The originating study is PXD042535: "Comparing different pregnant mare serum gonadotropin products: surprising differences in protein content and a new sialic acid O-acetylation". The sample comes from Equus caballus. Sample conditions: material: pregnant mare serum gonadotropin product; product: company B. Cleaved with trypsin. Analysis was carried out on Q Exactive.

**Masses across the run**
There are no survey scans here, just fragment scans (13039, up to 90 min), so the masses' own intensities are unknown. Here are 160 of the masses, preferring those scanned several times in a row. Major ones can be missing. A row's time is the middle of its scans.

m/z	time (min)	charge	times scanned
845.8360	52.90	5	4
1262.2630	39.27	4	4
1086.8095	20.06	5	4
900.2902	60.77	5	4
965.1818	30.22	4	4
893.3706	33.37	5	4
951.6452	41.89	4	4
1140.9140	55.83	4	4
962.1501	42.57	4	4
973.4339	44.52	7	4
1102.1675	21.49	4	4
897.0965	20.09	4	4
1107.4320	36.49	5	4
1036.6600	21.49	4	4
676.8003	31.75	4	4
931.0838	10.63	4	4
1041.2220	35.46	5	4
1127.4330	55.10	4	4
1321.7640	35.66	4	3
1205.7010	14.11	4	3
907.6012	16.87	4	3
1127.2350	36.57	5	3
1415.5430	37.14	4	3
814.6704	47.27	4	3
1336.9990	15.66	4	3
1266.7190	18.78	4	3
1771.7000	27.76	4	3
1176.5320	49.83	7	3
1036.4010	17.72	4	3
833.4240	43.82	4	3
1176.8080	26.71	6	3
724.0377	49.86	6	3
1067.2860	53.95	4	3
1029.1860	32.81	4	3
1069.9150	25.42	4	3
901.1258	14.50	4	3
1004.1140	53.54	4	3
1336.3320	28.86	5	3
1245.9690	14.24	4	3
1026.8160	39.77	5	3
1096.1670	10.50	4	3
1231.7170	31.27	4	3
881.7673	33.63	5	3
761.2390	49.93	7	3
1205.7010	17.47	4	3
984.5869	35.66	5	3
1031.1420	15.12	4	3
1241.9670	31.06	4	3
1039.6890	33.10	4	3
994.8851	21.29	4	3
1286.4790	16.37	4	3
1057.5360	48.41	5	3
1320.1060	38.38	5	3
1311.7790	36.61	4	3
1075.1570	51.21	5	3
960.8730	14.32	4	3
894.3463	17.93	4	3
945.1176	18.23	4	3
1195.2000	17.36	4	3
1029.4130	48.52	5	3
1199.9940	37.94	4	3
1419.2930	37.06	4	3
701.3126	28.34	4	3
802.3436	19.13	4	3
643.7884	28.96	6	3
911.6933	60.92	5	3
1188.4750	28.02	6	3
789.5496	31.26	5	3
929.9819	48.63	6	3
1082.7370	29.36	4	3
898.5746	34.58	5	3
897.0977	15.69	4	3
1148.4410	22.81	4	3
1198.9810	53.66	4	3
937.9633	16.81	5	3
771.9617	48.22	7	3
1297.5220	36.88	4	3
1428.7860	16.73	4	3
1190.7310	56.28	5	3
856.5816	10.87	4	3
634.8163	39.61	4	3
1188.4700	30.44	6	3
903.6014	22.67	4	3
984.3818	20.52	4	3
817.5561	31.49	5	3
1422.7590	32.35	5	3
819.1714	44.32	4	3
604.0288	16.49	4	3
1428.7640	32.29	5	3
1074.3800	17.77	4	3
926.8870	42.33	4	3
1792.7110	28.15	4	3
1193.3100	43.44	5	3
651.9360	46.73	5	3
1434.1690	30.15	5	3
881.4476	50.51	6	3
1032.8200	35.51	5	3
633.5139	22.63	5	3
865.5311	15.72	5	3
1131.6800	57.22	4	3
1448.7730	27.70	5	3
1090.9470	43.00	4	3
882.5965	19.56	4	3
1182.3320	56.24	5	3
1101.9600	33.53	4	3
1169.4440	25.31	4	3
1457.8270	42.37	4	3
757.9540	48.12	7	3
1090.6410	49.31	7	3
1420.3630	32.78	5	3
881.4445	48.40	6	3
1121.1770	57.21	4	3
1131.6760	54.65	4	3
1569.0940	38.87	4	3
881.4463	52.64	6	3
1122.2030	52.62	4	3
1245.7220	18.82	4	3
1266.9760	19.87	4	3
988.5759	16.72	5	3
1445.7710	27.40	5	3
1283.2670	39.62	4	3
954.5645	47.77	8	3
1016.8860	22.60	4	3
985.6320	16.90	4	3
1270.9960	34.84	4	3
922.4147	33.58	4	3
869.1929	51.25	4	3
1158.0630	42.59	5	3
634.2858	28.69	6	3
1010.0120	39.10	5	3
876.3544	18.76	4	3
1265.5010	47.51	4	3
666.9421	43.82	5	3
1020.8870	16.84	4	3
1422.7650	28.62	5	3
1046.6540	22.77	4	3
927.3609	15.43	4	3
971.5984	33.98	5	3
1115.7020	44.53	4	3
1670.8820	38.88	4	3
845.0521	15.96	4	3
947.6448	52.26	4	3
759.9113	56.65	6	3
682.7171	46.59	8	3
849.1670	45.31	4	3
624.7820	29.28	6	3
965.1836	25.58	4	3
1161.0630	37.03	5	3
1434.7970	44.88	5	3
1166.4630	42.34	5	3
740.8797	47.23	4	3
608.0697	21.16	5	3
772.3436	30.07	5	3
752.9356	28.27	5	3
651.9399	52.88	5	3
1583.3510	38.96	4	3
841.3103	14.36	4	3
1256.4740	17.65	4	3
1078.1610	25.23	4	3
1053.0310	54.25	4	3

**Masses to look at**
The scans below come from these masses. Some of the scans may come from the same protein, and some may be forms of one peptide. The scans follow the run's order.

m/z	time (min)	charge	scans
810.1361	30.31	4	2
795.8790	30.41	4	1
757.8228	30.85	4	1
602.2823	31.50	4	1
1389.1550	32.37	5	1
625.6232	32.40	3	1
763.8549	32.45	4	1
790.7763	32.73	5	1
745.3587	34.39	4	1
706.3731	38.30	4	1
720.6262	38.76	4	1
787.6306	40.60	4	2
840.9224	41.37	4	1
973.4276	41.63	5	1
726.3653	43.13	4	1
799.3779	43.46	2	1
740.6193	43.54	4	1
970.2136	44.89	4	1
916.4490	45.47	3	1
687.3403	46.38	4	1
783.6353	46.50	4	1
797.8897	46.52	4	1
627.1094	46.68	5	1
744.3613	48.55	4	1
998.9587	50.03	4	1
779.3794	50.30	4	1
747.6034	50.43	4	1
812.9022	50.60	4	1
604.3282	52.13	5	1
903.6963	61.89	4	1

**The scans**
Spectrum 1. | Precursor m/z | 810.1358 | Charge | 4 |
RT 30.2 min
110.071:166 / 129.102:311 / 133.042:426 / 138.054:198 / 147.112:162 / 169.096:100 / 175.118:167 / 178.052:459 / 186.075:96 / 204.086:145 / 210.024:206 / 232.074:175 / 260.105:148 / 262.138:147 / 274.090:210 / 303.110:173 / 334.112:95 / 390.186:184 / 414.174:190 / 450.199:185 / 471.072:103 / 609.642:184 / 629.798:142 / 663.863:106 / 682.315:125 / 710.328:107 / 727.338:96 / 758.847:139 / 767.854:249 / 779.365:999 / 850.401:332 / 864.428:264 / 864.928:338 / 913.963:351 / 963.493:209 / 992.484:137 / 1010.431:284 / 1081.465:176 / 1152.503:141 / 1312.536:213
Likeliest peptide: no reliable match

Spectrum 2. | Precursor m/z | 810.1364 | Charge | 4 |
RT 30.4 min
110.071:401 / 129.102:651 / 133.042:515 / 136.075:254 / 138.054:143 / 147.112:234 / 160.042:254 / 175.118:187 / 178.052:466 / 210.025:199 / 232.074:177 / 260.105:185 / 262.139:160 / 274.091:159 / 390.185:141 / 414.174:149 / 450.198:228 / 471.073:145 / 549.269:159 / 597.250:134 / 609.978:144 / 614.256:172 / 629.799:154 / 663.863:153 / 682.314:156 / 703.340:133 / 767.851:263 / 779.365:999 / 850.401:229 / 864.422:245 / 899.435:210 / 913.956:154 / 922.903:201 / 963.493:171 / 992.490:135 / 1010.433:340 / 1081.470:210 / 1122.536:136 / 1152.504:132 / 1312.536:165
Likeliest peptide: KC(+57.02)PPGFGVAK(+57.02)PGTATSNVVC(+57.02)AAC(+57.02)APGTFSDR (unlikely)
Annotated peaks:
133.042 immonium C(cam)
175.118 y1
390.185 y7^2
682.314 y6
779.365 y7
850.401 y8
864.422 b17^2
913.956 b18^2
963.493 b19^2
1010.433 y9
1081.470 y10
1152.504 y11
1312.536 y12

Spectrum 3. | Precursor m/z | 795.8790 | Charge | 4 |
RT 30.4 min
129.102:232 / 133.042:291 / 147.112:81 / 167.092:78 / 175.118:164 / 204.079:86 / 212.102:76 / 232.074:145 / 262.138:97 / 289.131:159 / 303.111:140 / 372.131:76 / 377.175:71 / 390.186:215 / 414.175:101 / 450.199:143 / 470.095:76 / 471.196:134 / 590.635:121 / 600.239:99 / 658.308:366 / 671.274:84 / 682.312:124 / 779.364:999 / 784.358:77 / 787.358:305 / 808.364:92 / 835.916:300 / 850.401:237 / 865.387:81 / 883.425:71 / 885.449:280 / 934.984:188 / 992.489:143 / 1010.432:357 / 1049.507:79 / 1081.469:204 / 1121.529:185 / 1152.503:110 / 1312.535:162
Likeliest peptide: KC(+57.02)PPGFGVAKPGTATSNVVC(+57.02)AAC(+57.02)APGTFSDR (probable)
Annotated peaks:
133.042 immonium C(cam)
175.118 y1
204.079 int(C(+57.02)A-28)
232.074 int(C(+57.02)A)
289.131 b2
303.111 int(C(+57.02)AA)
377.175 y3
390.186 y7^2
590.635 b18^3
682.312 y6
779.364 y7
835.916 b17^2
850.401 y8
885.449 b18^2
934.984 b19^2
1010.432 y9
1081.469 y10
1152.503 y11
1312.535 y12

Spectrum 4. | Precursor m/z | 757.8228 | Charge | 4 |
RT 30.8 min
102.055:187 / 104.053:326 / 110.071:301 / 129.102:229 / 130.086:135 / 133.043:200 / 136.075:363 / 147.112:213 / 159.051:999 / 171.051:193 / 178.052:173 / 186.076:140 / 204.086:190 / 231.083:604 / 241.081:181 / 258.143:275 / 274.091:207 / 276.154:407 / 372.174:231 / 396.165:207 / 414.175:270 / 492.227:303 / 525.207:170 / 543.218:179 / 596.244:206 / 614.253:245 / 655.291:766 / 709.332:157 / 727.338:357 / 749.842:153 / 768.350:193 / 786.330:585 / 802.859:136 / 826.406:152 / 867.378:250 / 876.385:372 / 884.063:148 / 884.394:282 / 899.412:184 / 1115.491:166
Likeliest peptide: unassigned

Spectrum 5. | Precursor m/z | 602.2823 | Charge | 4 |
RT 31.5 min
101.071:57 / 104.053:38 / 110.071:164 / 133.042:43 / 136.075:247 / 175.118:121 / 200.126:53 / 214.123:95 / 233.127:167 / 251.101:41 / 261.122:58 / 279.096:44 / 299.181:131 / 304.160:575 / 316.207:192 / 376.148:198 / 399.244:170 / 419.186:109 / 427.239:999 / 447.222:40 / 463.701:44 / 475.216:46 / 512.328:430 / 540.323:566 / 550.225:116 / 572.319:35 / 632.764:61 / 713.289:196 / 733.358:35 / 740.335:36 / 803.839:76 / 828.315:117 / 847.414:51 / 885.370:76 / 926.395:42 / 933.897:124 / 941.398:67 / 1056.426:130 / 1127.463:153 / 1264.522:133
Likeliest peptide: RAAQLPYDVQHADIDYMDER (confident)
Annotated peaks:
101.071 immonium Q
104.053 immonium M
110.071 immonium H
136.075 immonium Y
175.118 y1
214.123 b4^2
233.127 int(PY-28)
251.101 int(YD-28)
261.122 int(PY)
279.096 int(YD)
299.181 b3
304.160 y2
376.148 int(PYD)
399.244 a4
419.186 y3
427.239 b4
475.216 int(PYDV)
512.328 a5
540.323 b5
550.225 y4
632.764 y10^2
713.289 y5
733.358 b13^2
740.335 int(PYDVQH)
803.839 y13^2
828.315 y6
847.414 b15^2
885.370 y14^2
933.897 y15^2
941.398 y7
1056.426 y8
1127.463 y9
1264.522 y10

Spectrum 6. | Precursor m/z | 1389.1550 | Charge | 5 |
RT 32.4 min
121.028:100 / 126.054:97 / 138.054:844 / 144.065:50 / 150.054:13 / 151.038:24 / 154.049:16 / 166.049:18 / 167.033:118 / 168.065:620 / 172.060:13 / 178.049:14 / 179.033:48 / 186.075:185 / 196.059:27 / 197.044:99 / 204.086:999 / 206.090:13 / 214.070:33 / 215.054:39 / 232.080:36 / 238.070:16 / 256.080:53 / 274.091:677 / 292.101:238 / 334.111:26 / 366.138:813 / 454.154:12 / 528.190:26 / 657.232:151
Likeliest peptide: no reliable match

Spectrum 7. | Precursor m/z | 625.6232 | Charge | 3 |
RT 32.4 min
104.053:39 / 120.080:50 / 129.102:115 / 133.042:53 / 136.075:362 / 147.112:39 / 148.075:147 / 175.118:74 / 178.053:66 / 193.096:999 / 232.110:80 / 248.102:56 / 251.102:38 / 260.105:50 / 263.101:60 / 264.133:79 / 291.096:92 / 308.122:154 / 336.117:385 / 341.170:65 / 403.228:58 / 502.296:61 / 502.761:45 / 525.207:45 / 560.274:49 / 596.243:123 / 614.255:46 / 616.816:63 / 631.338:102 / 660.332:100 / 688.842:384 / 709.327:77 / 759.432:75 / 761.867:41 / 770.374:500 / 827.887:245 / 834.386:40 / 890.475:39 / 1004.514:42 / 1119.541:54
Likeliest peptide: (+57.02)-YDYGSLDNMKEVVER (probable)
Annotated peaks:
104.053 immonium M
136.075 immonium Y
175.118 y1
193.096 a1
308.122 a2
336.117 b2
403.228 y3
502.296 y4
502.761 y8^2
560.274 y9^2
614.255 b10-17^2
616.816 y10^2
631.338 y5
660.332 y11^2
688.842 y12^2
759.432 y6
761.867 y13-17^2
770.374 y13^2
827.887 y14^2
890.475 y7
1004.514 y8
1119.541 y9

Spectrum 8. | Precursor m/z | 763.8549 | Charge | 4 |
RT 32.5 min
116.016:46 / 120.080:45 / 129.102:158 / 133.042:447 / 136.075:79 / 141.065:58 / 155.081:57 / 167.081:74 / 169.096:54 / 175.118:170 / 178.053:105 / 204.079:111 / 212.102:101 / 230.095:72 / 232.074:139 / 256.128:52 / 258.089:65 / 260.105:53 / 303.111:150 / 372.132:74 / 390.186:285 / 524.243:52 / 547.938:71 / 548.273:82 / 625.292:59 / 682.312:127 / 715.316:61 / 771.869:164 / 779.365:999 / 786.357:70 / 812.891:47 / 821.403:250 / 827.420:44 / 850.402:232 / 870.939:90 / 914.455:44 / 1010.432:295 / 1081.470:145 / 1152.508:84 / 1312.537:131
Against scan 3, the neutral mass is about 128.10 Da lighter. Recurring here: that scan's y6, y7, y7^2, y8, y9, y10, y11 and y12. Shifted by that mass, divided by the ion's charge: that scan's b17^2 to 771.869 (b16^2 here), b18^2 to 821.403 (b17^2 here), b19^2 to 870.939 (b18^2 here).
Likeliest peptide: C(+57.02)PPGFGVAKPGTATSNVVC(+57.02)AAC(+57.02)APGTFSDR (confident)
Annotated peaks:
120.080 immonium F
133.042 a1
155.081 int(PG)
169.096 int(AP)
175.118 y1
204.079 int(C(+57.02)A-28)
230.095 a2
232.074 int(C(+57.02)A)
256.128 int(PGT)
258.089 b2
260.105 int(VC(+57.02))
303.111 int(C(+57.02)AA)
390.186 y7^2
524.243 y4
625.292 y5
682.312 y6
715.316 b7
771.869 b16^2
779.365 y7
786.357 b8
812.891 b17-17^2
821.403 b17^2
850.402 y8
870.939 b18^2
914.455 b9
1010.432 y9
1081.470 y10
1152.508 y11
1312.537 y12

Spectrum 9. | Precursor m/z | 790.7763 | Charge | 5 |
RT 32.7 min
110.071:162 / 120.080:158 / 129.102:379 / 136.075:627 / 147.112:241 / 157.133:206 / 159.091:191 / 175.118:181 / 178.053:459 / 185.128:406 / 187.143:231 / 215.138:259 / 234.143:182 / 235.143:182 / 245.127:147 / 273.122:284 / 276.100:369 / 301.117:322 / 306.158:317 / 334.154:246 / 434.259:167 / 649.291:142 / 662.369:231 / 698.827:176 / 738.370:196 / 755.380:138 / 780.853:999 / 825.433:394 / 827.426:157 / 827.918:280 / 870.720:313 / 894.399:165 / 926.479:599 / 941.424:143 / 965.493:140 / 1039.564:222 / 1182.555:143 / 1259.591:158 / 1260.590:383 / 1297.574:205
Likeliest peptide: LTDQNQDRYEVPHEHVQSFN(+0.98)GNAASALTYEVTVSK as its M+1 isotope (possible); LTDQNQDRYEVPHEHVQSFNGN(+0.98)AASALTYEVTVSK as its M+1 isotope (unlikely); LTDQN(+0.98)QDRYEVPHEHVQSFNGNAASALTYEVTVSK as its M+1 isotope (unlikely)
Annotated peaks (top candidate):
110.071 immonium H
120.080 immonium F
129.102 y1-18
136.075 immonium Y
147.112 y1
187.143 a2
215.138 b2
234.143 y2
434.259 y4
662.369 y6
825.433 y7
870.720 b22^3
894.399 b23^3
926.479 y8
1039.564 y9

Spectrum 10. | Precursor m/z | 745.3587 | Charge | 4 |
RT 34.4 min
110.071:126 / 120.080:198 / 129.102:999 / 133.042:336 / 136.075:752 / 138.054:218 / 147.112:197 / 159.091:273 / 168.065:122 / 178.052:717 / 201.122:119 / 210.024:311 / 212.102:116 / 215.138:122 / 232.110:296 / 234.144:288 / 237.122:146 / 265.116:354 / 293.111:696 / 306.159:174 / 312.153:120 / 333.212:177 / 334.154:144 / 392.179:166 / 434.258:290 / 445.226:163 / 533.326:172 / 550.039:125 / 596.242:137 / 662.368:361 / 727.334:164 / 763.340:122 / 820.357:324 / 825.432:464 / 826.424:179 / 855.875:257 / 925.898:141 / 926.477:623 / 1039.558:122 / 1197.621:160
Likeliest peptide: YEVPHEHVQSFN(+0.98)GNAASALTYEVTVSK (probable); YEVPHEHVQ(+0.98)SFNGNAASALTYEVTVSK (unlikely)
The fragments leave the site open.
Annotated peaks (top candidate):
110.071 immonium H
120.080 immonium F
129.102 y1-18
136.075 immonium Y
147.112 y1
201.122 int(VT)
215.138 int(LT)
234.144 y2
265.116 a2
293.111 b2
333.212 y3
392.179 b3
434.258 y4
533.326 y5
662.368 y6
763.340 b13^2
820.357 b14^2
825.432 y7
855.875 b15^2
925.898 b17-18^2
926.477 y8
1039.558 y9
1197.621 y11

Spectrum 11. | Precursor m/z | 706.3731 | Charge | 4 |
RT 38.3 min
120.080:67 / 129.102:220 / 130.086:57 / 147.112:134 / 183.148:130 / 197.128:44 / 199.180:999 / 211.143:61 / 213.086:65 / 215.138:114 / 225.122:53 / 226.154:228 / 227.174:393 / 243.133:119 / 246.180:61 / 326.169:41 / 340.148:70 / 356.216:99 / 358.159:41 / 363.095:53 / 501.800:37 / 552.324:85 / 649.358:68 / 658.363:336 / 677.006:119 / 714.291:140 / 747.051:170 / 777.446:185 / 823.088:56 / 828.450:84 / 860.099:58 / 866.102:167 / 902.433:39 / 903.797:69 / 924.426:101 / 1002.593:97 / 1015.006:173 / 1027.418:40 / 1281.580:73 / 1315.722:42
Likeliest peptide: LLELDPLPKEDEDPDTPKPVSFTVK (confident)
Annotated peaks:
120.080 immonium F
129.102 y1-18
130.086 y1-17
147.112 y1
183.148 int(PL-28)
197.128 int(PV)
199.180 a2
211.143 int(PL)
213.086 int(DP)
215.138 int(LE-28)
225.122 int(LE-18)
226.154 int(PK)
227.174 b2
243.133 int(LE)
246.180 y2
326.169 int(LDP)
340.148 int(ELD-18)
356.216 b3
358.159 int(ELD)
501.800 y9^2
552.324 y10^2
649.358 y12-18^2
658.363 y12^2
677.006 y18^3
714.291 int(PKEDED)
747.051 y20^3
777.446 y7
823.088 y22^3
866.102 y23^3
902.433 y16^2
903.797 y24^3
1002.593 y9
1015.006 y18^2
1315.722 y12

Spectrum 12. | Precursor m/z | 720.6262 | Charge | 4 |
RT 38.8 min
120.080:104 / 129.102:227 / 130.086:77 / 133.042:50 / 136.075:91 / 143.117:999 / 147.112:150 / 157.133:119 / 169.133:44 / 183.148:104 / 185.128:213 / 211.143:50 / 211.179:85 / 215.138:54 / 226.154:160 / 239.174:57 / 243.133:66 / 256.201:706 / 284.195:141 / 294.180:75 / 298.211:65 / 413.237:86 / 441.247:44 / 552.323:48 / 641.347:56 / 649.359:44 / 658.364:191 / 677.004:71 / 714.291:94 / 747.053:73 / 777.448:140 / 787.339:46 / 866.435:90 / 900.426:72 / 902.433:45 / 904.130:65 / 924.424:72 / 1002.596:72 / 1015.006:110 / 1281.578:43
Likeliest peptide: (+57.02)-LLELDPLPKEDEDPDTPKPVSFTVK (unlikely)
Annotated peaks:
120.080 immonium F
129.102 y1-18
130.086 y1-17
143.117 a1
147.112 y1
183.148 int(PL-28)
211.143 int(PL)
215.138 int(LE-28)
226.154 int(PK)
243.133 int(LE)
256.201 a2
284.195 b2
413.237 b3
552.323 y10^2
641.347 b5
649.359 y12-18^2
658.364 y12^2
677.004 y18^3
714.291 int(PKEDED)
747.053 y20^3
777.448 y7
902.433 y16^2
1002.596 y9
1015.006 y18^2

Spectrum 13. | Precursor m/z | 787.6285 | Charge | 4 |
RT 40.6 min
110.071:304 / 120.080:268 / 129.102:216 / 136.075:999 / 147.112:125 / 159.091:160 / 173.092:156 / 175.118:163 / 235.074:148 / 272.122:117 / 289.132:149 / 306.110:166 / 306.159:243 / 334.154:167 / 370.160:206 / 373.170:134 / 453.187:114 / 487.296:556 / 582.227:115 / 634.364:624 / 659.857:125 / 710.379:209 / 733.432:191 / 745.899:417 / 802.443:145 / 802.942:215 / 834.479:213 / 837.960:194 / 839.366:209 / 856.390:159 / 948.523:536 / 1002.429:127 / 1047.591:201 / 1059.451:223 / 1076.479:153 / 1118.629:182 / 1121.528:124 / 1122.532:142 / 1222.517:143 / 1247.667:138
Likeliest peptide: QYDVHNVYGYSM(+15.99)AIATAEAVNTVFPSKR (confident)
Annotated peaks:
110.071 immonium H
120.080 immonium F
136.075 immonium Y
173.092 int(AT)
175.118 y1
235.074 int(SM(+15.99))
272.122 int(AEA)
306.110 int(SM(+15.99)A)
370.160 b6-18^2
373.170 int(ATAE)
487.296 y4
634.364 y5
659.857 y12^2
710.379 y13^2
733.432 y6
745.899 y14^2
802.443 y15^2
802.942 y15^2 M+1
834.479 y7
837.960 y16^2
839.366 b7-17
856.390 b7
948.523 y8
1002.429 b8-17
1047.591 y9
1059.451 b9-17
1076.479 b9
1118.629 y10
1222.517 b10-17
1247.667 y11

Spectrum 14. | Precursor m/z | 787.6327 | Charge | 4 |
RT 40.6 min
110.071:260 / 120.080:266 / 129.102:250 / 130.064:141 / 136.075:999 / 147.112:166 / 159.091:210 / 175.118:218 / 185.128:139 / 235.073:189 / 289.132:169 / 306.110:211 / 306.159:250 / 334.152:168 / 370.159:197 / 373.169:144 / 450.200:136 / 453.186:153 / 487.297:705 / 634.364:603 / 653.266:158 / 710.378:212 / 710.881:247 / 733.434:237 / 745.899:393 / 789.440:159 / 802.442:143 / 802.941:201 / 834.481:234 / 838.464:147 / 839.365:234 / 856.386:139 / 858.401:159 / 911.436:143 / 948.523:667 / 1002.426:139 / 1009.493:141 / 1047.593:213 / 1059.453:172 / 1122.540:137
The same precursor as scan 13 and at about the same time. Recurring here: scan 13's y5, y6, y7, y8, y9, y13^2, y14^2 and y15^2.
Likeliest peptide: QYDVHNVYGYSM(+15.99)AIATAEAVNTVFPSKR (probable)
Annotated peaks:
110.071 immonium H
120.080 immonium F
136.075 immonium Y
175.118 y1
185.128 int(AI)
235.073 int(SM(+15.99))
306.110 int(SM(+15.99)A)
370.159 b6-18^2
373.169 int(ATAE)
487.297 y4
634.364 y5
710.378 y13^2
710.881 y13^2 M+1
733.434 y6
745.899 y14^2
802.442 y15^2
802.941 y15^2 M+1
834.481 y7
839.365 b7-17
856.386 b7
948.523 y8
1002.426 b8-17
1047.593 y9
1059.453 b9-17

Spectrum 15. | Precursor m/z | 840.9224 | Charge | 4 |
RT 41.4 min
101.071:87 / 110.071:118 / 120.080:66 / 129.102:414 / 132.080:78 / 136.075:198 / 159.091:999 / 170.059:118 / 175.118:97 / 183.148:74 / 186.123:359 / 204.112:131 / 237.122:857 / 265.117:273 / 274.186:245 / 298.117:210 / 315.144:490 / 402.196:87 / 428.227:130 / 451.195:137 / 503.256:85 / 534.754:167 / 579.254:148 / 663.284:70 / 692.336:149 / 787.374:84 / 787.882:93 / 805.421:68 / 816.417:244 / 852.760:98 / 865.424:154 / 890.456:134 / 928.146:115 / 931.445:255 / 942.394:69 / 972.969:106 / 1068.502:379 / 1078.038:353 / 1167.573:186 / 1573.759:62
Likeliest peptide: TYWQLLSEGKPLSQGVGSYVVHDGENLEVR (confident)
Annotated peaks:
101.071 immonium Q
110.071 immonium H
136.075 immonium Y
159.091 immonium W
175.118 y1
186.123 int(GK)
237.122 a2
265.117 b2
274.186 y2
315.144 int(WQ)
402.196 int(SEGK)
428.227 int(WQL)
451.195 b3
534.754 y9^2
579.254 b4
692.336 b5
787.374 y14^2
787.882 y14^2 M+1
805.421 b6
816.417 y7
852.760 y24^3
865.424 y16^2
890.456 y25^3
928.146 y26^3
931.445 y8
972.969 y18^2
1068.502 y9
1078.038 y20^2
1167.573 y10
1573.759 y14

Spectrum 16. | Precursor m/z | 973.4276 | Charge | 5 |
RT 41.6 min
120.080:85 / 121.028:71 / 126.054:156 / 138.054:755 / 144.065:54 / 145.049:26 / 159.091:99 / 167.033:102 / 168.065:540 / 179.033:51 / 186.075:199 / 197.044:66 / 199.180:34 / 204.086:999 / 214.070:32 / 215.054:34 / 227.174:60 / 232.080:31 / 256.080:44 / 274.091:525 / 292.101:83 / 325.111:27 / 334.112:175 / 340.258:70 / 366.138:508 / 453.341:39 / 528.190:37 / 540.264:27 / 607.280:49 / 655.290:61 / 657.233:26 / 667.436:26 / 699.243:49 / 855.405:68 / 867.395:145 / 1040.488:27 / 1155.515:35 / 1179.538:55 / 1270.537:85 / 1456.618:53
Likeliest peptide: none found

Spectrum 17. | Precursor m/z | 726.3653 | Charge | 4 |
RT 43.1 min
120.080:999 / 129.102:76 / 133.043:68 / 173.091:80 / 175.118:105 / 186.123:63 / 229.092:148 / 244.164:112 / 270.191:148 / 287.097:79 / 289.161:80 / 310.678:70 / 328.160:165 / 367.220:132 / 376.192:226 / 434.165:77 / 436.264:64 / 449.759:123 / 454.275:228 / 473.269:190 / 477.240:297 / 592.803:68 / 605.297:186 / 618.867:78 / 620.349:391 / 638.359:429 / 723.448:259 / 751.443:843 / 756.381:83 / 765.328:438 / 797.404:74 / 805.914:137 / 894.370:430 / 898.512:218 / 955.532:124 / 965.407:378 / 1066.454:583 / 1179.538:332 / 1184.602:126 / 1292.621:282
Likeliest peptide: RLPSPSLFGNDVNNVLLTAEC(+57.02)QTSNR (confident)
Annotated peaks:
120.080 immonium F
133.043 immonium C(cam)
173.091 int(TA)
175.118 y1
229.092 int(NN)
270.191 b2
287.097 int(GND)
289.161 y2
310.678 b6-18^2
328.160 int(VNN)
367.220 b7-18^2
376.192 y3
434.165 int(FGND)
436.264 b4-18
449.759 b8^2
454.275 b4
477.240 y4
592.803 b11^2
605.297 y5
620.349 b6-18
638.359 b6
723.448 a7
751.443 b7
756.381 b14^2
765.328 y6
797.404 b15-17^2
805.914 b15^2
894.370 y7
898.512 b8
955.532 b9
965.407 y8
1066.454 y9
1179.538 y10
1184.602 b11
1292.621 y11

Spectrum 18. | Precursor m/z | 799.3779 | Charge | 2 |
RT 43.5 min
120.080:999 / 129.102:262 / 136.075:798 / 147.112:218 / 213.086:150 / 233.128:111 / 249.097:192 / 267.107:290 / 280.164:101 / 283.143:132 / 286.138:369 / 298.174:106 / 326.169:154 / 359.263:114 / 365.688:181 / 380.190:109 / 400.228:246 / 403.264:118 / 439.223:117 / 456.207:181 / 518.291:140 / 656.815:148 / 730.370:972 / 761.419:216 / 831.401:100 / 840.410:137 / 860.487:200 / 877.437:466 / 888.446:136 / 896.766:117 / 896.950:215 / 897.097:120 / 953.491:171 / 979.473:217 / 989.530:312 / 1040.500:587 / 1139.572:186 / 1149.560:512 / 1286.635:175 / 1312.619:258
Likeliest peptide: ADVYC(+57.02)EVC(+57.02)ELLVK (confident)
Annotated peaks:
129.102 y1-18
136.075 immonium Y
147.112 y1
286.138 b3
359.263 y3
656.815 y10^2
761.419 y6
860.487 y7
989.530 y8
1149.560 y9
1312.619 y10

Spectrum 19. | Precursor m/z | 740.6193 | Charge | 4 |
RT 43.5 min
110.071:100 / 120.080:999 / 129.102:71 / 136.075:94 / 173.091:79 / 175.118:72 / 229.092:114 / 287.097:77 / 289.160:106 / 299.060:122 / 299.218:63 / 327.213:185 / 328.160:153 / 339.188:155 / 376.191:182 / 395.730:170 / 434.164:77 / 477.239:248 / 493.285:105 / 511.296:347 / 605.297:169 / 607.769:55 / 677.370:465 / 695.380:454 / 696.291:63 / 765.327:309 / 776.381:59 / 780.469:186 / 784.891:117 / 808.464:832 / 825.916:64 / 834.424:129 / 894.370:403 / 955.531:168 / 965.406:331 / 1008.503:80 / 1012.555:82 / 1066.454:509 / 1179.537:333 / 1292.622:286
Compared with scan 17, this peptide measures about 57.02 Da heavier. The peaks in common include that scan's y4, y5, y6, y7, y8, y9, y10 and y11. Moved by the same mass: that scan's b2 to 327.213, b4 to 511.296, b6 to 695.380, b7 to 808.464, b8 to 955.531.
Likeliest peptide: (+57.02)-RLPSPSLFGNDVNNVLLTAEC(+57.02)QTSNR (likely)
Annotated peaks:
120.080 immonium F
173.091 int(TA)
175.118 y1
229.092 int(NN)
287.097 int(GND)
289.160 y2
299.218 a2
327.213 b2
328.160 int(VNN)
339.188 b6-18^2
376.191 y3
395.730 b7-18^2
434.164 int(FGND)
477.239 y4
493.285 b4-18
511.296 b4
605.297 y5
677.370 b6-18
695.380 b6
765.327 y6
776.381 b14-17^2
780.469 a7
784.891 b14^2
808.464 b7
825.916 b15-17^2
834.424 b15^2
894.370 y7
955.531 b8
965.406 y8
1012.555 b9
1066.454 y9
1179.537 y10
1292.622 y11

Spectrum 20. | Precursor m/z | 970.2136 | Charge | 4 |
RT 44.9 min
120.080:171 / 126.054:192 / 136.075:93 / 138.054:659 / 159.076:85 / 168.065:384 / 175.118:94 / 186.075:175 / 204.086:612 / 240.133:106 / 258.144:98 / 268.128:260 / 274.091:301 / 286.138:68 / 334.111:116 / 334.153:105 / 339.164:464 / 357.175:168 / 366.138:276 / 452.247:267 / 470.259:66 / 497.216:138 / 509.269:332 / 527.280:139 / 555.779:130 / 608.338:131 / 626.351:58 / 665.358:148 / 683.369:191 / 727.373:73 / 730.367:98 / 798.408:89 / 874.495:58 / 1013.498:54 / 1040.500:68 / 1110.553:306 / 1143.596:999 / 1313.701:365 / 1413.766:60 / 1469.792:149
Likeliest peptide: LLSLAEQQLVDC(+57.02)AQNFNNHGC(+57.02)QGGLPSQAFEYIR (possible)
Annotated peaks:
120.080 immonium F
136.075 immonium Y
175.118 y1
555.779 y9^2
727.373 y5
798.408 y6
1013.498 y8
1110.553 y9

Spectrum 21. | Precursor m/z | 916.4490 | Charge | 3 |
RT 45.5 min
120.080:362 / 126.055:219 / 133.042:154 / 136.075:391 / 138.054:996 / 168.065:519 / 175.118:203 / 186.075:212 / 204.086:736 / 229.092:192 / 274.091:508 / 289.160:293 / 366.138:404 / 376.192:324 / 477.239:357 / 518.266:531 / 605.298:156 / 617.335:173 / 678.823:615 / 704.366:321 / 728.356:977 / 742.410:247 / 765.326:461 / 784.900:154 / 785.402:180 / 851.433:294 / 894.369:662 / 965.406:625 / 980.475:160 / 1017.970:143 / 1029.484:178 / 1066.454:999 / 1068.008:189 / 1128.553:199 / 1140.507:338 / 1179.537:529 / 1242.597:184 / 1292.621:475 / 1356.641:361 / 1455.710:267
Relative to scan 17, this peptide measures about 155.11 Da lighter. The peaks in common include scan 17's y4, y5, y6, y7, y8, y9, y10 and y11. Moved by the same mass: that scan's b11 to 1029.484 (b10 here).
Likeliest peptide: LPSPSLFGN(+0.98)DVNNVLLTAEC(+57.02)QTSNR (probable)
Annotated peaks:
120.080 immonium F
133.042 immonium C(cam)
175.118 y1
229.092 int(NN)
289.160 y2
376.192 y3
477.239 y4
605.298 y5
742.410 b7
765.326 y6
894.369 y7
965.406 y8
1029.484 b10
1066.454 y9
1128.553 b11
1179.537 y10
1242.597 b12
1292.621 y11
1356.641 b13
1455.710 b14

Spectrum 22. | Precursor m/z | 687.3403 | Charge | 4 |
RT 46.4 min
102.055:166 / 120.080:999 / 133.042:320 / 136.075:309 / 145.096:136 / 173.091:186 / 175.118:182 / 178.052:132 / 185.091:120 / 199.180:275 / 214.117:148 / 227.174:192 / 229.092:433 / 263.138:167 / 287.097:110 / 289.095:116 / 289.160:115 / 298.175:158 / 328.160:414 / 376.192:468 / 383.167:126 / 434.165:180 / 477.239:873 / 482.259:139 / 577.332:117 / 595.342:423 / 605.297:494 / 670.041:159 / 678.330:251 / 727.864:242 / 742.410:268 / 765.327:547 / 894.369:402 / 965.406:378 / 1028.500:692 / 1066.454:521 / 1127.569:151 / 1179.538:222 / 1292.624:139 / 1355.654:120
Against scan 21, the neutral mass is about 0.99 Da lighter. Recurring here: that scan's y4, y5, y6, y7, y8, y9, y10 and y11. Shifted by that mass: scan 21's b10 to 1028.500, b11 to 1127.569, b13 to 1355.654.
Likeliest peptide: LPSPSLFGNDVNNVLLTAEC(+57.02)QTSNR (confident)
Annotated peaks:
102.055 immonium E
120.080 immonium F
133.042 immonium C(cam)
145.096 int(TA-28)
173.091 int(TA)
175.118 y1
185.091 int(PS)
199.180 int(LL-28)
214.117 int(VN)
227.174 int(LL)
229.092 int(NN)
287.097 int(GND)
289.095 int(C(+57.02)Q)
289.160 y2
298.175 b3
328.160 int(VNN)
376.192 y3
383.167 y6^2
434.165 int(FGND)
477.239 y4
482.259 b5
577.332 b6-18
595.342 b6
605.297 y5
742.410 b7
765.327 y6
894.369 y7
965.406 y8
1028.500 b10
1066.454 y9
1127.569 b11
1179.538 y10
1292.624 y11
1355.654 b13

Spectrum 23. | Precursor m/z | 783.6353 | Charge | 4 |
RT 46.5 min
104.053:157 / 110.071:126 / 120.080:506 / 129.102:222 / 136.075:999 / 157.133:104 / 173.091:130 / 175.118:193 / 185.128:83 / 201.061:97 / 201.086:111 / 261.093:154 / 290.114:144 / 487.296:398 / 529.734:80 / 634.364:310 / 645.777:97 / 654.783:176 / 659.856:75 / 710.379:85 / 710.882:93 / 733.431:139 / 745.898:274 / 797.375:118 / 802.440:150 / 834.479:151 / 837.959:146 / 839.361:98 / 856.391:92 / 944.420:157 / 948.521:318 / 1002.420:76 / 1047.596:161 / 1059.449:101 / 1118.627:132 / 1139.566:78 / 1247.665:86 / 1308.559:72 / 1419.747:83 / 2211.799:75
Relative to scan 13, the neutral mass is about 15.97 Da lighter. Recurring here: that scan's y9, y10, y11, y12^2, y13^2, y14^2, y15^2 and y16^2.
Likeliest peptide: QYDVHNVYGYSMAIATAEAVNTVFPSKR (confident)
Annotated peaks:
104.053 immonium M
110.071 immonium H
120.080 immonium F
136.075 immonium Y
157.133 int(AI-28)
173.091 int(AT)
175.118 y1
185.128 int(AI)
201.086 int(AE)
290.114 int(SMA)
487.296 y4
529.734 b9-18^2
634.364 y5
654.783 b11-18^2
659.856 y12^2
710.379 y13^2
710.882 y13^2 M+1
733.431 y6
745.898 y14^2
802.440 y15^2
834.479 y7
837.959 y16^2
839.361 b7-17
856.391 b7
948.521 y8
1002.420 b8-17
1047.596 y9
1059.449 b9-17
1118.627 y10
1247.665 y11
1308.559 b11-18
1419.747 y13

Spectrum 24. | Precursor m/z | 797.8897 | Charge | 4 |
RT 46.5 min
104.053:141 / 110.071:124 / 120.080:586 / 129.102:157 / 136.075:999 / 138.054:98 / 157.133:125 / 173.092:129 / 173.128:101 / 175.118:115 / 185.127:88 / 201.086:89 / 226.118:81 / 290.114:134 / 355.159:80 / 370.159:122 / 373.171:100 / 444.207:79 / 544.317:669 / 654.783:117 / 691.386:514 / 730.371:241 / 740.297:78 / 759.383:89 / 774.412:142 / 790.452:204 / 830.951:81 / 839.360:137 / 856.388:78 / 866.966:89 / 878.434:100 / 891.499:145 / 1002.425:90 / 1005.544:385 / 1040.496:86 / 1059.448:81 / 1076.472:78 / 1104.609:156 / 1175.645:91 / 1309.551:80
Likeliest peptide: QYDVHNVYGYSMAIATAEAVNTVFPSK(+57.02)R (possible)
Annotated peaks:
104.053 immonium M
110.071 immonium H
120.080 immonium F
136.075 immonium Y
157.133 int(AI-28)
173.092 int(AT)
175.118 y1
185.127 int(AI)
201.086 int(AE)
290.114 int(SMA)
370.159 b6-18^2
373.171 int(ATAE)
544.317 y4
654.783 b11-18^2
691.386 y5
730.371 y13-17^2
740.297 b6-17
774.412 y14^2
790.452 y6
830.951 y15^2
839.360 b7-17
856.388 b7
891.499 y7
1002.425 b8-17
1005.544 y8
1059.448 b9-17
1076.472 b9
1104.609 y9
1175.645 y10
1309.551 b11-17

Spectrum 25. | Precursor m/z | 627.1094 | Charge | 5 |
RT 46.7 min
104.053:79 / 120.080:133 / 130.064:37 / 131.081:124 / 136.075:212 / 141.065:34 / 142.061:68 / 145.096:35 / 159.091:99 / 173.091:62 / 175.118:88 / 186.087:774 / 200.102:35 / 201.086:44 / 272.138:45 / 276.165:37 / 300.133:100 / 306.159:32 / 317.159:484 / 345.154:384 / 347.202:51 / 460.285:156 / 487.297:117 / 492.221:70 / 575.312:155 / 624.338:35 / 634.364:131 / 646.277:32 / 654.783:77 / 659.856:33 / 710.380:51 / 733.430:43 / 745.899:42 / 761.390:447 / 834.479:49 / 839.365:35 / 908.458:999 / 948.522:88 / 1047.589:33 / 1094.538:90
The same neutral mass as scan 23, in a different charge state and at about the same time. Shared peaks include that scan's y5, y6, y7, y8, y9, y12^2, y13^2 and y14^2.
Likeliest peptide: QYDVHNVYGYSMAIATAEAVNTVFPSKR (probable)
Annotated peaks:
104.053 immonium M
120.080 immonium F
136.075 immonium Y
175.118 y1
487.297 y4
624.338 y11^2
634.364 y5
654.783 b11-18^2
659.856 y12^2
710.380 y13^2
733.430 y6
745.899 y14^2
834.479 y7
839.365 b7-17
948.522 y8
1047.589 y9

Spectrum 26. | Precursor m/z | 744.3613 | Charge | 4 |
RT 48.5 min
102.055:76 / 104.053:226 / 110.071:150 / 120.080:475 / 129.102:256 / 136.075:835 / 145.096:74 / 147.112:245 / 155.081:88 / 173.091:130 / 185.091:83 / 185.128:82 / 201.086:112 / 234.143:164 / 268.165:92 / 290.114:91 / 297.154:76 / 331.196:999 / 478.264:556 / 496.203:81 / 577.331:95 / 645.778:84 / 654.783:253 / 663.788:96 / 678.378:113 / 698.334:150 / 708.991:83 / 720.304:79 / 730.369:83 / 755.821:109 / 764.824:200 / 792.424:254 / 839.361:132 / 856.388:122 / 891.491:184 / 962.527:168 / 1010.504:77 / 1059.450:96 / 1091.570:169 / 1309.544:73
Likeliest peptide: (-17.03)-QYDVHNVYGYSM(+15.99)AIATAEAVNTVFPSK (probable)
Annotated peaks:
102.055 immonium E
104.053 immonium M
110.071 immonium H
120.080 immonium F
129.102 y1-18
136.075 immonium Y
145.096 int(AT-28)
147.112 y1
155.081 int(AT-18)
173.091 int(AT)
185.091 int(PS)
185.128 int(AI)
201.086 int(AE)
234.143 y2
331.196 y3
478.264 y4
577.331 y5
678.378 y6
792.424 y7
839.361 b7
891.491 y8
962.527 y9
1059.450 b9
1091.570 y10
1309.544 b11

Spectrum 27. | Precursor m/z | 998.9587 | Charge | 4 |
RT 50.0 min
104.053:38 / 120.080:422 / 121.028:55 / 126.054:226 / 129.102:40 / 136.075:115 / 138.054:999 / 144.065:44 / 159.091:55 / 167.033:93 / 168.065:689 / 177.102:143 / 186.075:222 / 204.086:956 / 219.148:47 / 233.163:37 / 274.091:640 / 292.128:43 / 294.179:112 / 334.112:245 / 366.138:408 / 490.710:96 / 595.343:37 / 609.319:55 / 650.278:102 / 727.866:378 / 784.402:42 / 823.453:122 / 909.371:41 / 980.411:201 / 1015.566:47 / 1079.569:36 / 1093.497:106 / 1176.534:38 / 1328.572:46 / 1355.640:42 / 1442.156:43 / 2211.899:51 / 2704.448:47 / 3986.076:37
Likeliest peptide: (+57.02)-FSTGEAMQALFVSSEYYNKNEWNC(+57.02)QQTLDTVFK (unlikely)
Annotated peaks:
104.053 immonium M
120.080 immonium F
129.102 y1-18
136.075 immonium Y
159.091 immonium W
177.102 a1
292.128 b2
294.179 y2
609.319 y5
650.278 b6
823.453 y7
909.371 b8
980.411 b9
1079.569 y9
1093.497 b10
1442.156 y23-17^2

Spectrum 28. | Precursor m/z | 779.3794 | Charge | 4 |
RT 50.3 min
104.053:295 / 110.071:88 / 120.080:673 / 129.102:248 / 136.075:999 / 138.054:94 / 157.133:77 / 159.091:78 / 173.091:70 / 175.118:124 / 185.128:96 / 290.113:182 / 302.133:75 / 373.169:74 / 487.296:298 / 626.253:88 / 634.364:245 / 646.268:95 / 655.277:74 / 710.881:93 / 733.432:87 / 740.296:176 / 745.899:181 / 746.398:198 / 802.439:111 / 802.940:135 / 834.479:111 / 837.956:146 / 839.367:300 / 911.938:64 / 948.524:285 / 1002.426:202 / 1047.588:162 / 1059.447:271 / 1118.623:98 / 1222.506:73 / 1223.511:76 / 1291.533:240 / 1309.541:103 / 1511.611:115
Relative to scan 25, this peptide measures about 17.02 Da lighter. Shared peaks include that scan's y1, y4, y5, y6, y7, y8, y9 and y14^2.
Likeliest peptide: (-17.03)-QYDVHNVYGYSMAIATAEAVNTVFPSKR (confident)
Annotated peaks:
104.053 immonium M
110.071 immonium H
120.080 immonium F
136.075 immonium Y
157.133 int(AI-28)
173.091 int(AT)
175.118 y1
185.128 int(AI)
290.113 int(SMA)
302.133 int(TAE)
373.169 int(ATAE)
487.296 y4
626.253 b5
634.364 y5
646.268 b11-18^2
655.277 b11^2
733.432 y6
740.296 b6
745.899 y14^2
746.398 y14^2 M+1
802.439 y15^2
802.940 y15^2 M+1
834.479 y7
837.956 y16^2
839.367 b7
948.524 y8
1002.426 b8
1047.588 y9
1059.447 b9
1118.623 y10
1222.506 b10
1223.511 b10 M+1
1291.533 b11-18
1309.541 b11
1511.611 b13

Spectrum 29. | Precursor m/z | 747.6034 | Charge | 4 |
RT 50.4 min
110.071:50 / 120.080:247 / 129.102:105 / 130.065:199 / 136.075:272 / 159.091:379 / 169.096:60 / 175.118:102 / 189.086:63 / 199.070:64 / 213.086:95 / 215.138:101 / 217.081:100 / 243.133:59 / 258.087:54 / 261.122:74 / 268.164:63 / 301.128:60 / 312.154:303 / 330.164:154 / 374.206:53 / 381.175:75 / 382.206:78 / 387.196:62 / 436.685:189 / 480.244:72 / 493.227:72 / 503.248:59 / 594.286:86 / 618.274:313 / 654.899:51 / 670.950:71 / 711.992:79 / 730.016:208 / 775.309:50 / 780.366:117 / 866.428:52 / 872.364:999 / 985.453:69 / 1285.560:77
Likeliest peptide: DTLYPYLEDIPDPAVNWIPC(+57.02)NNPDR (probable)
Annotated peaks:
136.075 immonium Y
159.091 immonium W
169.096 int(PA)
175.118 y1
189.086 a2
199.070 b2-18
213.086 int(PD)
215.138 int(TL)
217.081 b2
243.133 int(LE)
258.087 int(PC(+57.02))
261.122 int(YP)
268.164 int(PAV)
301.128 int(NW)
312.154 b3-18
330.164 b3
374.206 int(LYP)
381.175 int(PDPA)
382.206 int(PAVN)
387.196 y3
436.685 y7^2
480.244 int(PDPAV)
493.227 b4
503.248 int(PYLE)
594.286 int(PDPAVN)
618.274 int(PYLED)
775.309 y6
866.428 b7
872.364 y7
985.453 y8
1285.560 y10

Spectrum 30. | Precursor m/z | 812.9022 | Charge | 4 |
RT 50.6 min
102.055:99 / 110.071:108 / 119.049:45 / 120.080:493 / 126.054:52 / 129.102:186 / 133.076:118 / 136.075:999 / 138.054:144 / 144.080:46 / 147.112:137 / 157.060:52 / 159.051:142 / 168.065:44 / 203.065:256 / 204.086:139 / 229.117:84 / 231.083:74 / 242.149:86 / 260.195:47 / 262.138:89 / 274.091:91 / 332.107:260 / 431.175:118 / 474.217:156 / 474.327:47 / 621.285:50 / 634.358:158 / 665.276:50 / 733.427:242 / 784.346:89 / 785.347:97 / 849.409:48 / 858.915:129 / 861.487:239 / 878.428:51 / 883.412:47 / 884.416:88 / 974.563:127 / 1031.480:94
Likeliest peptide: SDEVYALGAFDGLHTVEGSYYLQVC(+57.02)TLLK (probable)
Annotated peaks:
102.055 immonium E
110.071 immonium H
120.080 immonium F
129.102 y1-18
136.075 immonium Y
147.112 y1
203.065 b2
229.117 int(EV)
242.149 int(LQ)
260.195 y2
332.107 b3
431.175 b4
474.327 y4
634.358 y5
665.276 b6
733.427 y6
861.487 y7
974.563 y8

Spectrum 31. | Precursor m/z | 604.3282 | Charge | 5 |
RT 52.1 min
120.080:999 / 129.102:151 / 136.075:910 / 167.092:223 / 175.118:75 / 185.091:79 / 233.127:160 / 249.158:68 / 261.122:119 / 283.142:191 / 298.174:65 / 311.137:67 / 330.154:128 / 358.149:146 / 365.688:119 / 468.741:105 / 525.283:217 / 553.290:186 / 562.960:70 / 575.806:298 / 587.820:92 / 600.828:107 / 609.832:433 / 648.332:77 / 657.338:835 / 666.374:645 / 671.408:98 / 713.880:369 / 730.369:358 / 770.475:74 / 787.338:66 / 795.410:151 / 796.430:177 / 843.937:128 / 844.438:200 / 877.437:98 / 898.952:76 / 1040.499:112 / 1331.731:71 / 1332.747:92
Likeliest peptide: H(+57.02)YLTIRYTLLPYLYTLFYRAHSR (possible); (+57.02)-HYLTIRYTLLPYLYTLFYRAHSR (unlikely)
The fragments leave the site open.
Annotated peaks (top candidate):
120.080 immonium F
136.075 immonium Y
167.092 a1
175.118 y1
233.127 int(PY-28)
261.122 int(PY)
283.142 int(FY-28)
311.137 int(FY)
330.154 a2
358.149 b2
468.741 y7^2
525.283 y8^2
553.290 b8^2
562.960 y13^3
575.806 y9^2
600.828 b9-18^2
609.832 b9^2
648.332 y10-18^2
657.338 y10^2
666.374 b10^2
713.880 y11^2
795.410 y12^2
796.430 b12^2
843.937 y13^2
844.438 y13^2 M+1
1331.731 b10

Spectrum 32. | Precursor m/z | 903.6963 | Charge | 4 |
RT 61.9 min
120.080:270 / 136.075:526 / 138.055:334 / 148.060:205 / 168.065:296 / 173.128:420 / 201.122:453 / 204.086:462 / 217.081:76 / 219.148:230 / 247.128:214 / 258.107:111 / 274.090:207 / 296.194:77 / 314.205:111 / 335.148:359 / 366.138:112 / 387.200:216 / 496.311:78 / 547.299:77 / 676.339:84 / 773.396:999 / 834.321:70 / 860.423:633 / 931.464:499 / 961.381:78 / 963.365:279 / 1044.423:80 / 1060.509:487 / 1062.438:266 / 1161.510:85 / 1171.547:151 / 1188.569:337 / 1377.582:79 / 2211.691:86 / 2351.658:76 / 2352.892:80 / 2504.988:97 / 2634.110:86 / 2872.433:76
Likeliest peptide: SLSEEC(+57.02)QEVVDTYGSSILSLLLQEASPELVC(+57.02)R (probable)
Annotated peaks:
136.075 immonium Y
173.128 a2
201.122 b2
217.081 int(SE)
258.107 int(QE)
296.194 int(SIL-18)
314.205 int(SIL)
335.148 y2
387.200 y6^2
547.299 y4
676.339 y5
773.396 y6
834.321 b7
860.423 y7
931.464 y8
963.365 b8
1044.423 b9-18
1060.509 y9
1062.438 b9
1161.510 b10
1171.547 y10-17
1188.569 y10
1377.582 b12

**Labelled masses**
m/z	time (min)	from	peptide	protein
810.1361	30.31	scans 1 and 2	KC(+57.02)PPGFGVAK(+57.02)PGTATSNVVC(+57.02)AAC(+57.02)APGTFSDR (only a guess)	TNFRSF1B, if the peptide is right
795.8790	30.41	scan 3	KC(+57.02)PPGFGVAKPGTATSNVVC(+57.02)AAC(+57.02)APGTFSDR	TNFRSF1B
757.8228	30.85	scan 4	unknown	-
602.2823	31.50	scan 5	RAAQLPYDVQHADIDYMDER	MGAM
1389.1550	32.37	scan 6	unknown	-
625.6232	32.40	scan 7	(+57.02)-YDYGSLDNMKEVVER	MGAM
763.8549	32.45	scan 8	C(+57.02)PPGFGVAKPGTATSNVVC(+57.02)AAC(+57.02)APGTFSDR	TNFRSF1B
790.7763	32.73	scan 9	LTDQNQDRYEVPHEHVQSFN(+0.98)GNAASALTYEVTVSK as its M+1 isotope (uncertain)	MGAM, if the peptide is right
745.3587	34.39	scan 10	YEVPHEHVQSFN(+0.98)GNAASALTYEVTVSK (site uncertain)	MGAM
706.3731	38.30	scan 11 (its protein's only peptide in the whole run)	LLELDPLPKEDEDPDTPKPVSFTVK	Uncharacterized protein (A0A9L0TAT0) (rests on one peptide)
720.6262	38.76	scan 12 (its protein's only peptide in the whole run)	(+57.02)-LLELDPLPKEDEDPDTPKPVSFTVK (only a guess)	Uncharacterized protein (A0A9L0TAT0), if the peptide is right (rests on one peptide)
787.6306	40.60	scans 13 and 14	QYDVHNVYGYSM(+15.99)AIATAEAVNTVFPSKR	MGAM
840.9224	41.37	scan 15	TYWQLLSEGKPLSQGVGSYVVHDGENLEVR	TCN1
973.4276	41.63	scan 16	unknown	-
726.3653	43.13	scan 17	RLPSPSLFGNDVNNVLLTAEC(+57.02)QTSNR	MGAM
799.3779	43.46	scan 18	ADVYC(+57.02)EVC(+57.02)ELLVK	PSAP
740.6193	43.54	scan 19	(+57.02)-RLPSPSLFGNDVNNVLLTAEC(+57.02)QTSNR (uncertain)	MGAM, if the peptide is right
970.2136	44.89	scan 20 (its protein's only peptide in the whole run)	LLSLAEQQLVDC(+57.02)AQNFNNHGC(+57.02)QGGLPSQAFEYIR (uncertain)	Pro-cathepsin H (A0A5F5PPS9), if the peptide is right (rests on one peptide)
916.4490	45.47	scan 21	LPSPSLFGN(+0.98)DVNNVLLTAEC(+57.02)QTSNR	MGAM
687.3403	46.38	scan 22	LPSPSLFGNDVNNVLLTAEC(+57.02)QTSNR	MGAM
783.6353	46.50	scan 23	QYDVHNVYGYSMAIATAEAVNTVFPSKR	MGAM
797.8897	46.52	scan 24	QYDVHNVYGYSMAIATAEAVNTVFPSK(+57.02)R (only a guess)	MGAM, if the peptide is right
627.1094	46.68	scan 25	QYDVHNVYGYSMAIATAEAVNTVFPSKR	MGAM
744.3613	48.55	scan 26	(-17.03)-QYDVHNVYGYSM(+15.99)AIATAEAVNTVFPSK	MGAM
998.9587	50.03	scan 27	(+57.02)-FSTGEAMQALFVSSEYYNKNEWNC(+57.02)QQTLDTVFK (only a guess)	TCN1, if the peptide is right
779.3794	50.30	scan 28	(-17.03)-QYDVHNVYGYSMAIATAEAVNTVFPSKR	MGAM
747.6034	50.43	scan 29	DTLYPYLEDIPDPAVNWIPC(+57.02)NNPDR	VNN1
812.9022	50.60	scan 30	SDEVYALGAFDGLHTVEGSYYLQVC(+57.02)TLLK	VNN1
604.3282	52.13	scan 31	H(+57.02)YLTIRYTLLPYLYTLFYRAHSR (only a guess)	MGAM, if the peptide is right
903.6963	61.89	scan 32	SLSEEC(+57.02)QEVVDTYGSSILSLLLQEASPELVC(+57.02)R	PSAP

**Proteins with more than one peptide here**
- Scans 3 and 8: 2 peptides of TNF receptor superfamily member 1B (TNFRSF1B, F6PQ32). These scans cover residues 142-172 of its 481 residues. Scan 2 may belong here too.
- Scans 5, 7, 10, 13, 14, 17, 21, 22, 23, 25, 26 and 28: 7 peptides of Maltase-glucoamylase (MGAM, A0A3Q2LDB5). These scans cover residues 185-210, 223-249, 413-427, 429-448 and 607-634 of its 1885 residues. Scans 9, 19, 24 and 31 may belong here too.
- Scans 18 and 32: 2 peptides of Prosaposin (PSAP, F6YQM5). These scans cover residues 311-323 and 351-382 of its 551 residues.
- Scans 29 and 30: 2 peptides of Pantetheinase (VNN1, F6Z129). These scans cover residues 91-115 and 375-403 of its 516 residues.